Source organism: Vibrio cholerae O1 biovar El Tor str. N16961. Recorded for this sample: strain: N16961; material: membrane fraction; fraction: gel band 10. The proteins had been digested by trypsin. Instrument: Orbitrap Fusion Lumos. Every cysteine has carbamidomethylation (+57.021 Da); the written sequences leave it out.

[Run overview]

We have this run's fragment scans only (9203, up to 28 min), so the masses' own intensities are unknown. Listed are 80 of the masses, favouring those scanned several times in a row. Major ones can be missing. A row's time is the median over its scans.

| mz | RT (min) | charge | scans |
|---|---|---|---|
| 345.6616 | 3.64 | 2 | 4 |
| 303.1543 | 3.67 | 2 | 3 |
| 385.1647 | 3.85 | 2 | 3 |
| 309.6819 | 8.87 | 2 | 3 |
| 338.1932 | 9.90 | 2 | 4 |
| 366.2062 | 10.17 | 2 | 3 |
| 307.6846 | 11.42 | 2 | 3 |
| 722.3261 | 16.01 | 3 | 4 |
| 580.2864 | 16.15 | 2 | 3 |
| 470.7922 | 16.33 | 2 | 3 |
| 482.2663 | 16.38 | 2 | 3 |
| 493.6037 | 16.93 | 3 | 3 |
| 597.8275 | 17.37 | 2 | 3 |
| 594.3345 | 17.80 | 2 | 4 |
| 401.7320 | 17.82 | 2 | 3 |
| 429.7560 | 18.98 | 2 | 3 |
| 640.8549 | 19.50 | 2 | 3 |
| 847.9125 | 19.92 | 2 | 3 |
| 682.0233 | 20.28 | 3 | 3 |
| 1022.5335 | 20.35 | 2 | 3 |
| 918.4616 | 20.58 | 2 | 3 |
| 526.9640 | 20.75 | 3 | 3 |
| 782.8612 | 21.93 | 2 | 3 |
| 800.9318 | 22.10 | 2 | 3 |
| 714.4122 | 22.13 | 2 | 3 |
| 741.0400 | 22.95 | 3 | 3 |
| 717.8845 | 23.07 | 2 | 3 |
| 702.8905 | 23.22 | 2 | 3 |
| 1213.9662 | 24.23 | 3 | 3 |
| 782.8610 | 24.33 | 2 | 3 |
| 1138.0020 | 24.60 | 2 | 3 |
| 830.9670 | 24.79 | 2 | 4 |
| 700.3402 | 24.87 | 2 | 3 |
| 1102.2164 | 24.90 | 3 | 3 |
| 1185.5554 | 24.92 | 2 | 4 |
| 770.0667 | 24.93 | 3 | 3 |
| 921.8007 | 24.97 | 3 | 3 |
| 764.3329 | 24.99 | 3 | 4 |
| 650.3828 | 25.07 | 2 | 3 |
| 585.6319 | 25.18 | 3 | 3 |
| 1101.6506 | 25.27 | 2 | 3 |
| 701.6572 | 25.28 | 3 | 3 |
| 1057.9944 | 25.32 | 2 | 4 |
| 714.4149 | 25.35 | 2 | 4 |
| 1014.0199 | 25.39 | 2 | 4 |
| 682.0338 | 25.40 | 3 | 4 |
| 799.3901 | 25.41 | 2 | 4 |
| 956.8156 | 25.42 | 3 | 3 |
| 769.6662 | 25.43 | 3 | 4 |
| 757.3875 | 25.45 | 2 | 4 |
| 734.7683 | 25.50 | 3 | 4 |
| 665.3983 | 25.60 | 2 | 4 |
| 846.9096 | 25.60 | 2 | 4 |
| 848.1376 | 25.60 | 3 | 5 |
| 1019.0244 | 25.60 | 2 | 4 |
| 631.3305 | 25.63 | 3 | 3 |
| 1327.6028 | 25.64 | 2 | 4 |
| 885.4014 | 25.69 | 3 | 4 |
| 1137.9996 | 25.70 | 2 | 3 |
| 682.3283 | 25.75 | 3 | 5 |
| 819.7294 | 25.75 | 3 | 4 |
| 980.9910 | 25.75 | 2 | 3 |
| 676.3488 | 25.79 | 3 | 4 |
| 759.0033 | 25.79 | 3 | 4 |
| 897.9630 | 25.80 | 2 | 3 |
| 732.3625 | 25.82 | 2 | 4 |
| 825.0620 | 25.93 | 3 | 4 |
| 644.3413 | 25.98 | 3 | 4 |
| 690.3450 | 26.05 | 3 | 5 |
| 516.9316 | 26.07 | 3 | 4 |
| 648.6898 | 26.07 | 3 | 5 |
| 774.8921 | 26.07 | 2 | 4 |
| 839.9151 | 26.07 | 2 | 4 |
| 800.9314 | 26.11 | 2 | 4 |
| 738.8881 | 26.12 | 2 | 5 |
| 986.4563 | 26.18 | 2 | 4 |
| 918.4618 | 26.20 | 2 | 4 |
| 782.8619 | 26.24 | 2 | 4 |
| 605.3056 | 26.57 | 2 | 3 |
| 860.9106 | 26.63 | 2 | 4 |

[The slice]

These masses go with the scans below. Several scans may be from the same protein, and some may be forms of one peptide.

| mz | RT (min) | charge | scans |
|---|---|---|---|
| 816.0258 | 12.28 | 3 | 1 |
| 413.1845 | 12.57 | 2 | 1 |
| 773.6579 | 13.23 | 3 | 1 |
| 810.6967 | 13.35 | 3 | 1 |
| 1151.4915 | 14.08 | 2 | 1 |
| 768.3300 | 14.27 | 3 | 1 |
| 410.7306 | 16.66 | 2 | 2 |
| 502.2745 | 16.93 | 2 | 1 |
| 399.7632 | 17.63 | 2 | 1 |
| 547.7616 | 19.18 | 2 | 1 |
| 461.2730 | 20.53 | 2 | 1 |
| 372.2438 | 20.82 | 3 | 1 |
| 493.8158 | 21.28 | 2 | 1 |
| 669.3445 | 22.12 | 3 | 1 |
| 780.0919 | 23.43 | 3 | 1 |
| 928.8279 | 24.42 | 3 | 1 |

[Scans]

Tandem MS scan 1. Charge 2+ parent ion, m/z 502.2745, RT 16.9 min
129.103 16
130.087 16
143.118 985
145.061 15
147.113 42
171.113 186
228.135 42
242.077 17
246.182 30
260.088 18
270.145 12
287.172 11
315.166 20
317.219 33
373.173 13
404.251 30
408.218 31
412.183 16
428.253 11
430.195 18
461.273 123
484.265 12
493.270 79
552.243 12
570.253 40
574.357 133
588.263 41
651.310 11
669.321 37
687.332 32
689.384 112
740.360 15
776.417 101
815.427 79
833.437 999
Putative IDs:
  GIGSDLGSAVK (99%)
What each peak is: 129.10 = y1-H2O, 130.09 = y1-NH3, 143.12 = a2, 145.06 = int GS, 147.11 = y1, 171.11 = b2, 228.14 = b3, 242.08 = int GSD-H2O, 246.18 = y2, 260.09 = int GSD, 287.17 = a4, 315.17 = b4, 317.22 = y3, 373.17 = int IGSD, 404.25 = y4, 408.22 = y9-H2O++, 412.18 = b5-H2O, 430.20 = b5, 461.27 = y5, 493.27 = precursor-H2O++, 574.36 = y6, 669.32 = b8-H2O, 687.33 = b8, 689.38 = y7, 740.36 = b9-H2O, 776.42 = y8, 815.43 = y9-H2O, 833.44 = y9

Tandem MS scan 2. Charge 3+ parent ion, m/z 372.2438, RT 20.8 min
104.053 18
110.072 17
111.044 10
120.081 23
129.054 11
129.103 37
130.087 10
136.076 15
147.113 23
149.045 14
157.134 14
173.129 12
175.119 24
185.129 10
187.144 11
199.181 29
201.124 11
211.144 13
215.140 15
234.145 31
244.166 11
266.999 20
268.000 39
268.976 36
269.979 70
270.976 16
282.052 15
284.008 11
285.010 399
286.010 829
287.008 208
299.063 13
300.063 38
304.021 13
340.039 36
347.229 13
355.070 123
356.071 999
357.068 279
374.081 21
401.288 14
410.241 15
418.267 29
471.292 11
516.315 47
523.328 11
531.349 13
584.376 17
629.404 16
Putative IDs:
  KLAASLLALSK (90%)
What each peak is: 129.10 = y1-H2O, 130.09 = y1-NH3, 147.11 = y1, 201.12 = y4-NH3++, 234.15 = y2, 347.23 = y3, 418.27 = y4, 471.29 = b5, 531.35 = y5, 584.38 = b6

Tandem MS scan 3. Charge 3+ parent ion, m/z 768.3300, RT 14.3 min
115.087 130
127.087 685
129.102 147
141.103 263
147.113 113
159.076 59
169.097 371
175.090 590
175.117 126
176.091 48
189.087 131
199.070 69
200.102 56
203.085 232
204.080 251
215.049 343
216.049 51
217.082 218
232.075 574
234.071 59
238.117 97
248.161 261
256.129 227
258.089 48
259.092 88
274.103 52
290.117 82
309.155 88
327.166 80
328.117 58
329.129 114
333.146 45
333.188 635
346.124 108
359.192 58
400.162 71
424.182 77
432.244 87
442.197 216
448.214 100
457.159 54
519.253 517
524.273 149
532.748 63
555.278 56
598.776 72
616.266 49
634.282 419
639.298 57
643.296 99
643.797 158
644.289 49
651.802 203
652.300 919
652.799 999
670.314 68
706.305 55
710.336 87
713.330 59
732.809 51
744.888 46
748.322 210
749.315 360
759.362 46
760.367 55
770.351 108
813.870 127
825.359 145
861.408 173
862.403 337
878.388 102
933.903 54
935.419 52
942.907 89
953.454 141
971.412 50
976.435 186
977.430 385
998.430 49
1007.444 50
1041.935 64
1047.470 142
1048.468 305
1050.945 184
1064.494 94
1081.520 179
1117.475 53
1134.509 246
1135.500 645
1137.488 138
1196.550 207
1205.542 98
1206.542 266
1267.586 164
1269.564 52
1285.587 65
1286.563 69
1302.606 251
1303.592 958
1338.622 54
Putative IDs:
  AMSEEESNSAAN(+0.98)QKDADFETK (90%)
What each peak is: 129.10 = y1-H2O, 147.11 = y1, 175.09 = a2, 203.09 = b2, 248.16 = y2, 290.12 = b3, 328.12 = int SEE-H2O, 346.12 = int SEE, 359.19 = y3-H2O, 524.27 = y4, 532.75 = y9-NH3++, 598.78 = y10++, 639.30 = y5, 710.34 = y6, 713.33 = y13++, 770.35 = y14++, 813.87 = y15++, 825.36 = y7, 878.39 = y16++, 933.90 = y17-H2O++, 942.91 = y17++, 953.45 = y8, 998.43 = y18-H2O++, 1041.94 = y19-H2O++, 1050.95 = y19++, 1064.49 = y9-NH3, 1081.52 = y9, 1196.55 = y10, 1267.59 = y11, 1338.62 = y12

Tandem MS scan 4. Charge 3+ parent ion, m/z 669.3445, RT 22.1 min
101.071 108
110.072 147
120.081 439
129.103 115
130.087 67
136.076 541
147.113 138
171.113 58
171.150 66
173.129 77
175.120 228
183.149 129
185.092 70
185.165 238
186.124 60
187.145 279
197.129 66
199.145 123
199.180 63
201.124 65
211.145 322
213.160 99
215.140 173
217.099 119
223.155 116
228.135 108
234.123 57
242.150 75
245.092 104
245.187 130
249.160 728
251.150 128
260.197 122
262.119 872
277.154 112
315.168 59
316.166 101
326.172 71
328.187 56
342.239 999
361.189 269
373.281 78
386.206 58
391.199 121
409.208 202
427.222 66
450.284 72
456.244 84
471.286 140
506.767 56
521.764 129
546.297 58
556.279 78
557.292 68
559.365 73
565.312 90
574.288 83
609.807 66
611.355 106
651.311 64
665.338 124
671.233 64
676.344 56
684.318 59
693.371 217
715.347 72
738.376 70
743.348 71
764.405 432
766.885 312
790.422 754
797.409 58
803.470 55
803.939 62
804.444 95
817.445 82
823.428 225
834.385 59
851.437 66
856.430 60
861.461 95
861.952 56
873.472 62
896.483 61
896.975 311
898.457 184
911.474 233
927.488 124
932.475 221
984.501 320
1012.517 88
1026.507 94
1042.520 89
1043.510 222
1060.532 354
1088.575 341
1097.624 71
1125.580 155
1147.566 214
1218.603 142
Putative IDs:
  FNVLGGSLAYGHPFAATGAR (99%)
What each peak is: 110.07 = Imm-H, 120.08 = Imm-F, 136.08 = Imm-Y, 175.12 = y1, 228.14 = int LGG, 234.12 = a2, 245.09 = b2-NH3, 262.12 = b2, 315.17 = int LGGS, 316.17 = int PFA, 361.19 = b3, 391.20 = int FAAT, 546.30 = y6, 574.29 = y11++, 609.81 = y12++, 676.34 = y7-NH3, 693.37 = y7, 738.38 = y15++, 766.89 = y16++, 790.42 = y8, 823.43 = y17++, 927.49 = y9, 984.50 = y10, 1147.57 = y11, 1218.60 = y12
Another precursor seems to contribute: YIQDEEWILK/2 at m/z 668.84, with 147.11 = y1, 260.20 = y2, 277.15 = b2, 373.28 = y3, 559.37 = y4, 817.45 = y6, 932.48 = y7, 1060.53 = y8

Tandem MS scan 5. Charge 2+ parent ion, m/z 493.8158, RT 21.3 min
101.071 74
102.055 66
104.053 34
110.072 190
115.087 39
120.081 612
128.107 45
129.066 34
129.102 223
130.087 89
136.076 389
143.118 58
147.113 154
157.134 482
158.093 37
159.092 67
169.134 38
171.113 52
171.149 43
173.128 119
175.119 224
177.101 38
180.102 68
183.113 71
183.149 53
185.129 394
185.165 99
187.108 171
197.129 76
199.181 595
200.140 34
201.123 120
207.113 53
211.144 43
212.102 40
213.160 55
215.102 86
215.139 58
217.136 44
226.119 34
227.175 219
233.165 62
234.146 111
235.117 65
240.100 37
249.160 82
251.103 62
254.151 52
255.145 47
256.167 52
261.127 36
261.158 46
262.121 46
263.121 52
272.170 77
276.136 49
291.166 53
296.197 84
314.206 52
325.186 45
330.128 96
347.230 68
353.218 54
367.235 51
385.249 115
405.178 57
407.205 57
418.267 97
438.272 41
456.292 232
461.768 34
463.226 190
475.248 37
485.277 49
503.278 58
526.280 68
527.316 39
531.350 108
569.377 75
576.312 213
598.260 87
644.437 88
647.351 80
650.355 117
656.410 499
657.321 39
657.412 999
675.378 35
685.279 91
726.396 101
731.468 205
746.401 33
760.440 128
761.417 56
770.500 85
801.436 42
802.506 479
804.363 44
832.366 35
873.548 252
Relative to scan 2, the neutral mass is about 128.09 Da lighter. The peaks in common include that scan's y1, y2, y3, y4 and y5.
Putative IDs:
  LAASLLALSK (99%)
What each peak is: 129.10 = y1-H2O, 130.09 = y1-NH3, 147.11 = y1, 157.13 = a2, 185.13 = b2, 234.15 = y2, 256.17 = b3, 314.21 = y6-NH3++, 325.19 = b4-H2O, 347.23 = y3, 385.25 = int ASLL, 418.27 = y4, 438.27 = b5-H2O, 531.35 = y5, 569.38 = b6, 644.44 = y6, 731.47 = y7, 802.51 = y8, 873.55 = y9

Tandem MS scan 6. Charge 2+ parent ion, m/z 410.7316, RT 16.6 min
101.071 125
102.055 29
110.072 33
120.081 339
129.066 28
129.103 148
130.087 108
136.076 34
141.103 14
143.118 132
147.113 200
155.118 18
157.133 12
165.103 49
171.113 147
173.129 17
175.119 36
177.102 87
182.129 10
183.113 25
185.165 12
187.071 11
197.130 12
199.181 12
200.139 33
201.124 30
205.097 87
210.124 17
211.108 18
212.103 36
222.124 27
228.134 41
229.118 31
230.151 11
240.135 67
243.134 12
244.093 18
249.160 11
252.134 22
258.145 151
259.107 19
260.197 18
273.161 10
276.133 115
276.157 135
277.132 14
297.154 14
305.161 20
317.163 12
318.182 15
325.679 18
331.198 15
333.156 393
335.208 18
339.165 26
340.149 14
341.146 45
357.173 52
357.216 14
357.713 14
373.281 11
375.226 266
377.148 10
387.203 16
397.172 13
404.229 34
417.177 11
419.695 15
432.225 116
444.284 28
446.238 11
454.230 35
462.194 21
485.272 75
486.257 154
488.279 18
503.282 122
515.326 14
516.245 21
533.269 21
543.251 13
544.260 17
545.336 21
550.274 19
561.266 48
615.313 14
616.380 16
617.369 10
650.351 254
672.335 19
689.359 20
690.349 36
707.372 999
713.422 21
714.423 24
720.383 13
Putative IDs:
  LGFQVEK (99%)
What each peak is: 101.07 = Imm-Q, 102.06 = Imm-E, 120.08 = Imm-F, 129.10 = y1-H2O, 130.09 = y1-NH3, 143.12 = a2, 147.11 = y1, 171.11 = b2, 177.10 = int GF-CO, 200.14 = int QV-CO, 201.12 = int VE-CO, 205.10 = int GF, 211.11 = int VE-H2O, 228.13 = int QV, 229.12 = int VE, 258.15 = y2-H2O, 276.13 = int FQ, 276.16 = y2, 317.16 = y5-NH3++, 318.18 = b3, 325.68 = y5++, 333.16 = int GFQ, 357.22 = y3-H2O, 375.23 = y3, 432.23 = int GFQV, 446.24 = b4, 485.27 = y4-H2O, 486.26 = y4-NH3, 503.28 = y4, 650.35 = y5, 689.36 = y6-H2O, 690.35 = y6-NH3, 707.37 = y6
Another precursor seems to contribute: KTTLAPNELIK/3 at m/z 409.92, with 230.15 = b2, 260.20 = y2, 331.20 = b3, 373.28 = y3, 444.28 = b4, 713.42 = y6

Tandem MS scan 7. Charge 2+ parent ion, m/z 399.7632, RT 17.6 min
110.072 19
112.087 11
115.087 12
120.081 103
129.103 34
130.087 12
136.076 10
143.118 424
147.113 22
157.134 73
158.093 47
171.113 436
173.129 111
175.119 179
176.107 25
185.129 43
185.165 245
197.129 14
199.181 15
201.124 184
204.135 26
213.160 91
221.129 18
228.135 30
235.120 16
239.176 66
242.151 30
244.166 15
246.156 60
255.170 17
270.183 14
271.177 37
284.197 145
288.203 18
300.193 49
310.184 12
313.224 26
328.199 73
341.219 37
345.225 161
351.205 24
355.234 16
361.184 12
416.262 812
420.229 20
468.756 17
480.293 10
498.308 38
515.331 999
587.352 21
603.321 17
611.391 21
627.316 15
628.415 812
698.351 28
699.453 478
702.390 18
Putative IDs:
  VAIVAGLR (99%)
What each peak is: 112.09 = Imm-R-NH3, 143.12 = a2, 157.13 = int AI-CO, 158.09 = y1-NH3, 171.11 = b2, 175.12 = y1, 185.13 = int AI, 185.17 = int IV-CO, 213.16 = int IV, 228.14 = int VAG, 242.15 = int AGL, 271.18 = y2-NH3, 284.20 = b3, 288.20 = y2, 328.20 = y3-NH3, 341.22 = int IVAG, 345.23 = y3, 355.23 = int AIVA, 416.26 = y4, 498.31 = y5-NH3, 515.33 = y5, 611.39 = y6-NH3, 628.42 = y6, 699.45 = y7

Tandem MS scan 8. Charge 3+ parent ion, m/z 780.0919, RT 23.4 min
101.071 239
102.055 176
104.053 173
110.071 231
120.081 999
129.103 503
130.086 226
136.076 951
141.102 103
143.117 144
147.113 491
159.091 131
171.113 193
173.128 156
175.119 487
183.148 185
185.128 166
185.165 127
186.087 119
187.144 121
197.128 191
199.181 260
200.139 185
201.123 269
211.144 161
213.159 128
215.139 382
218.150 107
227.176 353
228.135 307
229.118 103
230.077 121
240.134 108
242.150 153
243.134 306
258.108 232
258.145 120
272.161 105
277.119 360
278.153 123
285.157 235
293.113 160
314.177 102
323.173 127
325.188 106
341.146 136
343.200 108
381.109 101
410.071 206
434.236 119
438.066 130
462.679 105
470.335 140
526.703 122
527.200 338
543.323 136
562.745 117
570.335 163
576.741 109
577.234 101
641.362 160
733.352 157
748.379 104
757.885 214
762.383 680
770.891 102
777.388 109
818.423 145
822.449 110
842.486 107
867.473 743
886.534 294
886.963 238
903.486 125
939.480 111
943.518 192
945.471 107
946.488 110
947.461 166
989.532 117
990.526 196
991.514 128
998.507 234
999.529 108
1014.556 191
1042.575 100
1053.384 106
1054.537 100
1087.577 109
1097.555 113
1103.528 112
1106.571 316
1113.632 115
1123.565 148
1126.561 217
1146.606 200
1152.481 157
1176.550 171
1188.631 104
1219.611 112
Putative IDs:
  LIEQVVFGQVVQMPEAPNIAR (90%)
What each peak is: 101.07 = Imm-Q, 102.06 = Imm-E, 104.05 = Imm-M, 120.08 = Imm-F, 175.12 = y1, 199.18 = a2, 227.18 = b2, 285.16 = int GQV, 325.19 = int PNI, 434.24 = y8++, 570.34 = y5, 641.36 = y6, 867.47 = y8, 998.51 = y9, 1014.56 = b9, 1113.63 = b10, 1126.56 = y10

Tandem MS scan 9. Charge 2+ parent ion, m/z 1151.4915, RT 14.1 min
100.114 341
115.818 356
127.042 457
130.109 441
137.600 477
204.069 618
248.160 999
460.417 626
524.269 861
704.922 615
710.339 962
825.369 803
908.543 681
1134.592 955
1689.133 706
Relative to scan 3, this peptide measures about 1.00 Da lighter. Recurring here: that scan's y2, y4, y6 and y7.
Putative IDs:
  AMSEEESNSAANQKDADFETK (60%)
  none of these (40%)
What each peak is: 248.16 = y2, 524.27 = y4, 710.34 = y6, 825.37 = y7

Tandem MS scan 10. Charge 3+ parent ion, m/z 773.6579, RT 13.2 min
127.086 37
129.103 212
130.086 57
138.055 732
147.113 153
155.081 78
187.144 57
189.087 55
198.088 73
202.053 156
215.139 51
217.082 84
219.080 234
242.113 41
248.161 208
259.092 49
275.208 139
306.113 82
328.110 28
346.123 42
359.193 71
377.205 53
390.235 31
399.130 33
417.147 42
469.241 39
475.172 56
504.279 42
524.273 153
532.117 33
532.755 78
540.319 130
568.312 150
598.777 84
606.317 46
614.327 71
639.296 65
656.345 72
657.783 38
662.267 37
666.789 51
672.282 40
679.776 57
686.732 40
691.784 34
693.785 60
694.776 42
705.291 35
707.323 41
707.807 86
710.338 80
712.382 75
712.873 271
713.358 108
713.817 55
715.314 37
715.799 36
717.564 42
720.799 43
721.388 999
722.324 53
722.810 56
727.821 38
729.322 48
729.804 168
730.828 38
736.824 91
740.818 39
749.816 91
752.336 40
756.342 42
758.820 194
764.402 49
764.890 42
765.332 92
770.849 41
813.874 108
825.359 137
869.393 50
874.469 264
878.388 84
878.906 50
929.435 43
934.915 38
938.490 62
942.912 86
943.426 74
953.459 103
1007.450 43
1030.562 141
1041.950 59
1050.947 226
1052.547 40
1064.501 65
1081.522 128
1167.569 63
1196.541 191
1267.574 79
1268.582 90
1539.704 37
Relative to scan 3, the neutral mass is about 15.98 Da heavier. Recurring here: scan 3's y9, y10, y10++, y11, y15++, y16++, y17++ and y19++.
Putative IDs:
  AM(+15.99)SEEESNSAAN(+0.98)QKDADFETK (98%)
What each peak is: 129.10 = y1-H2O, 130.09 = y1-NH3, 147.11 = y1, 155.08 = b2-CH4SO, 219.08 = b2, 242.11 = b3-CH4SO, 248.16 = y2, 306.11 = b3, 346.12 = int SEE, 359.19 = y3-H2O, 377.21 = y3, 417.15 = b4-H2O, 524.27 = y4, 532.76 = y9-NH3++, 598.78 = y10++, 639.30 = y5, 710.34 = y6, 813.87 = y15++, 825.36 = y7, 878.39 = y16++, 942.91 = y17++, 953.46 = y8, 1041.95 = y19-H2O++, 1050.95 = y19++, 1064.50 = y9-NH3, 1081.52 = y9, 1196.54 = y10, 1267.57 = y11, 1268.58 = y11 isotope, 1539.70 = y14

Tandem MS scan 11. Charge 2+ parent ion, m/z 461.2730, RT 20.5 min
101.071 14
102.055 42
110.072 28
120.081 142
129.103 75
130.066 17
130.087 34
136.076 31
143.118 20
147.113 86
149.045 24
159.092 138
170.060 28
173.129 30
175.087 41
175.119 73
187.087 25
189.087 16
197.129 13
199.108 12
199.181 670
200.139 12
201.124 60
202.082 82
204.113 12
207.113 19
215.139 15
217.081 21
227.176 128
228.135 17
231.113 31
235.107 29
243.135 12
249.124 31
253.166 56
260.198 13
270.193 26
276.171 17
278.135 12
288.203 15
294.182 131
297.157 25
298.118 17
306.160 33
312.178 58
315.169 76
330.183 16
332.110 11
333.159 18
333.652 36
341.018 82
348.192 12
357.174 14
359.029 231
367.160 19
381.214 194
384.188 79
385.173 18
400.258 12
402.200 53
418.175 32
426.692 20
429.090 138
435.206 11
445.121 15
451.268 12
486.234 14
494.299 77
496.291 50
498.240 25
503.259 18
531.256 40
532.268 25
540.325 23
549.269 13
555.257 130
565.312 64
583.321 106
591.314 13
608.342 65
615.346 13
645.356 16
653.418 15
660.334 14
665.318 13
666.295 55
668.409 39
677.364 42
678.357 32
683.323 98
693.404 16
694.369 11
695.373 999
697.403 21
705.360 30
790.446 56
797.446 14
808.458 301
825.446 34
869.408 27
Putative IDs:
  LLSNLSFK (99%)
What each peak is: 120.08 = Imm-F, 129.10 = y1-H2O, 130.09 = y1-NH3, 147.11 = y1, 173.13 = int LS-CO, 199.18 = a2, 200.14 = int NL-CO, 201.12 = int LS, 202.08 = int SN, 207.11 = int SF-CO, 227.18 = b2, 228.14 = int NL, 235.11 = int SF, 276.17 = y2-H2O, 294.18 = y2, 297.16 = int LSN-H2O, 315.17 = int LSN, 348.19 = y6++, 381.21 = y3, 402.20 = int SNLS, 494.30 = y4, 591.31 = y5-NH3, 608.34 = y5, 677.36 = y6-H2O, 695.37 = y6, 790.45 = y7-H2O, 808.46 = y7

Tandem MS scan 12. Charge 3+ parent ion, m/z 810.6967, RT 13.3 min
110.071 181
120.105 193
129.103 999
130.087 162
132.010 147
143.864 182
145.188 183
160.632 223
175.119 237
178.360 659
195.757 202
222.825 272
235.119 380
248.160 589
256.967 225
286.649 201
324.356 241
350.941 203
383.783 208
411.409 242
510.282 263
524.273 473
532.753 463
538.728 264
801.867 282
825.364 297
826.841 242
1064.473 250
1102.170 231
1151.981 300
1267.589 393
Against scan 3, the neutral mass is about 127.10 Da heavier. Recurring here: scan 3's y2, y4 and y7.
Putative IDs:
  KAMSEEESNSAANQKDADFETK (60%)
  none of these (40%)
What each peak is: 129.10 = y1-H2O, 130.09 = y1-NH3, 248.16 = y2, 524.27 = y4, 532.75 = y9-NH3++, 825.36 = y7, 1064.47 = y9-NH3

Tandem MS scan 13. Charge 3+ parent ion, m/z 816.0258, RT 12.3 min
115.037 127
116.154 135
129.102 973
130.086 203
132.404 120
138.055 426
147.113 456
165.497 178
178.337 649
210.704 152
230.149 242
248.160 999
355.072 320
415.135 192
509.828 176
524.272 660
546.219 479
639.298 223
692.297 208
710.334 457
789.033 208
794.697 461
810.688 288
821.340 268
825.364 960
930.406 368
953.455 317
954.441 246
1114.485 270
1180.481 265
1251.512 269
Compared with scan 10, this peptide measures about 127.10 Da heavier. Shared peaks include scan 10's y1, y2, y4, y5, y6, y7 and y8.
Putative IDs:
  KAM(+15.99)SEEESNSAANQKDADFETK (99%)
What each peak is: 129.10 = y1-H2O, 130.09 = y1-NH3, 147.11 = y1, 230.15 = y2-H2O, 248.16 = y2, 524.27 = y4, 546.22 = b5-NH3, 639.30 = y5, 692.30 = b6, 710.33 = y6, 794.70 = precursor-CH4SO+++, 821.34 = b7, 825.36 = y7, 953.46 = y8, 1180.48 = b11, 1251.51 = b12

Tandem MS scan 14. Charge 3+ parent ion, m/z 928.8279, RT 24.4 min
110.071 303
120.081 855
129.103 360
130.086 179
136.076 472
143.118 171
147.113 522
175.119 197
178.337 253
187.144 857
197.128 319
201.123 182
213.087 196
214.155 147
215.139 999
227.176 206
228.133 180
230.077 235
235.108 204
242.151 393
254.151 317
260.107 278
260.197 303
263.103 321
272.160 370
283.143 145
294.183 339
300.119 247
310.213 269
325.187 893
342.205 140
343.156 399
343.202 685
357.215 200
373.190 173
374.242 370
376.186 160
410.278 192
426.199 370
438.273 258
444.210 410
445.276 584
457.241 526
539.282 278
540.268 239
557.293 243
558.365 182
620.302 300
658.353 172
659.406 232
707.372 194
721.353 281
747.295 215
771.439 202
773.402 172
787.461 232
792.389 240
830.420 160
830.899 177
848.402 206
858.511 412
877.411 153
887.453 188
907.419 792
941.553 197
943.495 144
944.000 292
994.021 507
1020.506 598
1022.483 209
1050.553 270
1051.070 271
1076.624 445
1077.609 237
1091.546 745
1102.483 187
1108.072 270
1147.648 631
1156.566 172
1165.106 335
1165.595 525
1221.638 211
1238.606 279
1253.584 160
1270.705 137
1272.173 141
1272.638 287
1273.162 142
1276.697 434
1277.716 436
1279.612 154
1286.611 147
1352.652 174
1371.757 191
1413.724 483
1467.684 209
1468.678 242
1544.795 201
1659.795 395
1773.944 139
Putative IDs:
  AGITLNDLTLIDMHEAFAAQTLANLK (99%)
What each peak is: 110.07 = Imm-H, 120.08 = Imm-F, 129.10 = y1-H2O, 130.09 = y1-NH3, 147.11 = y1, 214.16 = a3, 242.15 = b3, 254.15 = int GIT-H2O, 260.20 = y2, 272.16 = int GIT, 325.19 = b4-H2O, 342.21 = int LID, 343.20 = b4, 357.22 = y3-NH3, 374.24 = y3, 438.27 = b5-H2O, 444.21 = int TLND, 445.28 = y4, 558.37 = y5, 659.41 = y6, 707.37 = y13++, 787.46 = y7, 830.42 = y15++, 858.51 = y8, 943.50 = y17++, 944.00 = y17++ isotope, 994.02 = y18++, 1050.55 = y19++, 1076.62 = y10, 1108.07 = y20++, 1147.65 = y11, 1156.57 = y21-NH3++, 1165.11 = y21++, 1221.64 = y22++, 1272.17 = y23++, 1276.70 = y12, 1413.72 = y13, 1544.80 = y14, 1659.80 = y15

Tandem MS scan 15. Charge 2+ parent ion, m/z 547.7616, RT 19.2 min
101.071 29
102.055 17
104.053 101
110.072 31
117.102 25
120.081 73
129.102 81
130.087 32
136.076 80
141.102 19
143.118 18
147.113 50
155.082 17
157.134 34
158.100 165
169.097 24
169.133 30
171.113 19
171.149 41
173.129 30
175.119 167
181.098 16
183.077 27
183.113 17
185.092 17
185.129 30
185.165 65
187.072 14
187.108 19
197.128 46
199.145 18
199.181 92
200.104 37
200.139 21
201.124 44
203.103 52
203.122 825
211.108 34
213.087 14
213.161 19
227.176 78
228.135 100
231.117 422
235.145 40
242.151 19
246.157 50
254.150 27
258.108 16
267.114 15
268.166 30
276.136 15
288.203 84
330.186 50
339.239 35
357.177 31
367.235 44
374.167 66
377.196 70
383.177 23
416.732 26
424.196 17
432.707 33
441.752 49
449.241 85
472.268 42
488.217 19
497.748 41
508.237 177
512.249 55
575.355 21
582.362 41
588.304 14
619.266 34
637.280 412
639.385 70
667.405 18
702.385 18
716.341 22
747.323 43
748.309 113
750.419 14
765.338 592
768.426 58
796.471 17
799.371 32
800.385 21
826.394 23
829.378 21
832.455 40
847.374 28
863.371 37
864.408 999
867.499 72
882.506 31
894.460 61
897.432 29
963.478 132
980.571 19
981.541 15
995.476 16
Putative IDs:
  MVVQEMMAR (99%)
What each peak is: 101.07 = Imm-Q, 102.06 = Imm-E, 104.05 = Imm-M, 171.15 = int VV-CO, 175.12 = y1, 199.15 = int VV, 200.14 = int VQ-CO, 203.12 = a2, 228.14 = int VQ, 231.12 = b2, 246.16 = y2, 258.11 = int QE, 330.19 = b3, 357.18 = int VQE, 374.17 = y6-H2O++, 377.20 = y3, 383.18 = y6++, 424.20 = y7-NH3++, 432.71 = y7++, 488.22 = int VQEM, 508.24 = y4, 619.27 = y5-H2O, 637.28 = y5, 747.32 = y6-H2O, 748.31 = y6-NH3, 765.34 = y6, 847.37 = y7-NH3, 864.41 = y7, 963.48 = y8

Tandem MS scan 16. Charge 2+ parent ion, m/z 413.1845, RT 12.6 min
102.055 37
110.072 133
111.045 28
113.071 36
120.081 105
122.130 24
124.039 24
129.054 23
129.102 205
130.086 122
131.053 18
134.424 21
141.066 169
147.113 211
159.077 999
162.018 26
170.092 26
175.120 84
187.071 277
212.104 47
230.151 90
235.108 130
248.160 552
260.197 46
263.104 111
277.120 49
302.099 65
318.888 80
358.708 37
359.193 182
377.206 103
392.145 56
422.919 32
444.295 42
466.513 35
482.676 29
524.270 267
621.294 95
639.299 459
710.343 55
Relative to scan 3, this peptide measures about 1477.61 Da lighter. Recurring here: that scan's y1, y2, y4, y5 and y6.
Putative IDs:
  DADFETK (99%)
What each peak is: 102.06 = Imm-E, 120.08 = Imm-F, 129.10 = y1-H2O, 130.09 = y1-NH3, 147.11 = y1, 159.08 = a2, 187.07 = b2, 230.15 = y2-H2O, 235.11 = int DF-CO, 248.16 = y2, 263.10 = int DF, 277.12 = int FE, 302.10 = b3, 359.19 = y3-H2O, 377.21 = y3, 392.15 = int DFE, 524.27 = y4, 621.29 = y5-H2O, 639.30 = y5, 710.34 = y6

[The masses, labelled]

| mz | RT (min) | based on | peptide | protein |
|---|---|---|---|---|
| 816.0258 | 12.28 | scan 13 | KAM(+15.99)SEEESNSAANQKDADFETK | tatA |
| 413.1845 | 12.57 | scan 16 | DADFETK | tatA |
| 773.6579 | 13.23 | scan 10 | AM(+15.99)SEEESNSAAN(+0.98)QKDADFETK | tatA |
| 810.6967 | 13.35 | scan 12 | KAMSEEESNSAANQKDADFETK (uncertain) | tatA, if the peptide is right |
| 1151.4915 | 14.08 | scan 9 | AMSEEESNSAANQKDADFETK (uncertain) | tatA, if the peptide is right |
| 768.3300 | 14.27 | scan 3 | AMSEEESNSAAN(+0.98)QKDADFETK | tatA |
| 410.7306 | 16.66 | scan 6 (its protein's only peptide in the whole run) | LGFQVEK | cheY1 (rests on one peptide) |
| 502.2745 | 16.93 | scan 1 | GIGSDLGSAVK | tatA |
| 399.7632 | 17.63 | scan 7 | VAIVAGLR | fadI |
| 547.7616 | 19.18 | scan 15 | MVVQEMMAR | fadI |
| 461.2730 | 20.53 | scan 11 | LLSNLSFK | fadI |
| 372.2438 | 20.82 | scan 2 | KLAASLLALSK | fadI |
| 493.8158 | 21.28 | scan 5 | LAASLLALSK | fadI |
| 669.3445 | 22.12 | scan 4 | FNVLGGSLAYGHPFAATGAR | fadI |
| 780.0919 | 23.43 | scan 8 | LIEQVVFGQVVQMPEAPNIAR | fadI |
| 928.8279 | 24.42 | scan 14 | AGITLNDLTLIDMHEAFAAQTLANLK | fadI |

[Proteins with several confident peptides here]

- Scans 1, 3, 10, 13 and 16: 4 peptides of Sec-independent protein translocase protein TatA (tatA, P57051). These scans cover residues 27-37 and 41-62 of its 82 residues. Scans 9 and 12 may belong here too.
- Scans 2, 4, 5, 7, 8, 11, 14 and 15: 8 peptides of 3-ketoacyl-CoA thiolase (fadI, Q9KT59). These scans cover residues 14-21, 42-50, 57-77, 138-148, 158-165, 329-354 and 380-399 of its 435 residues.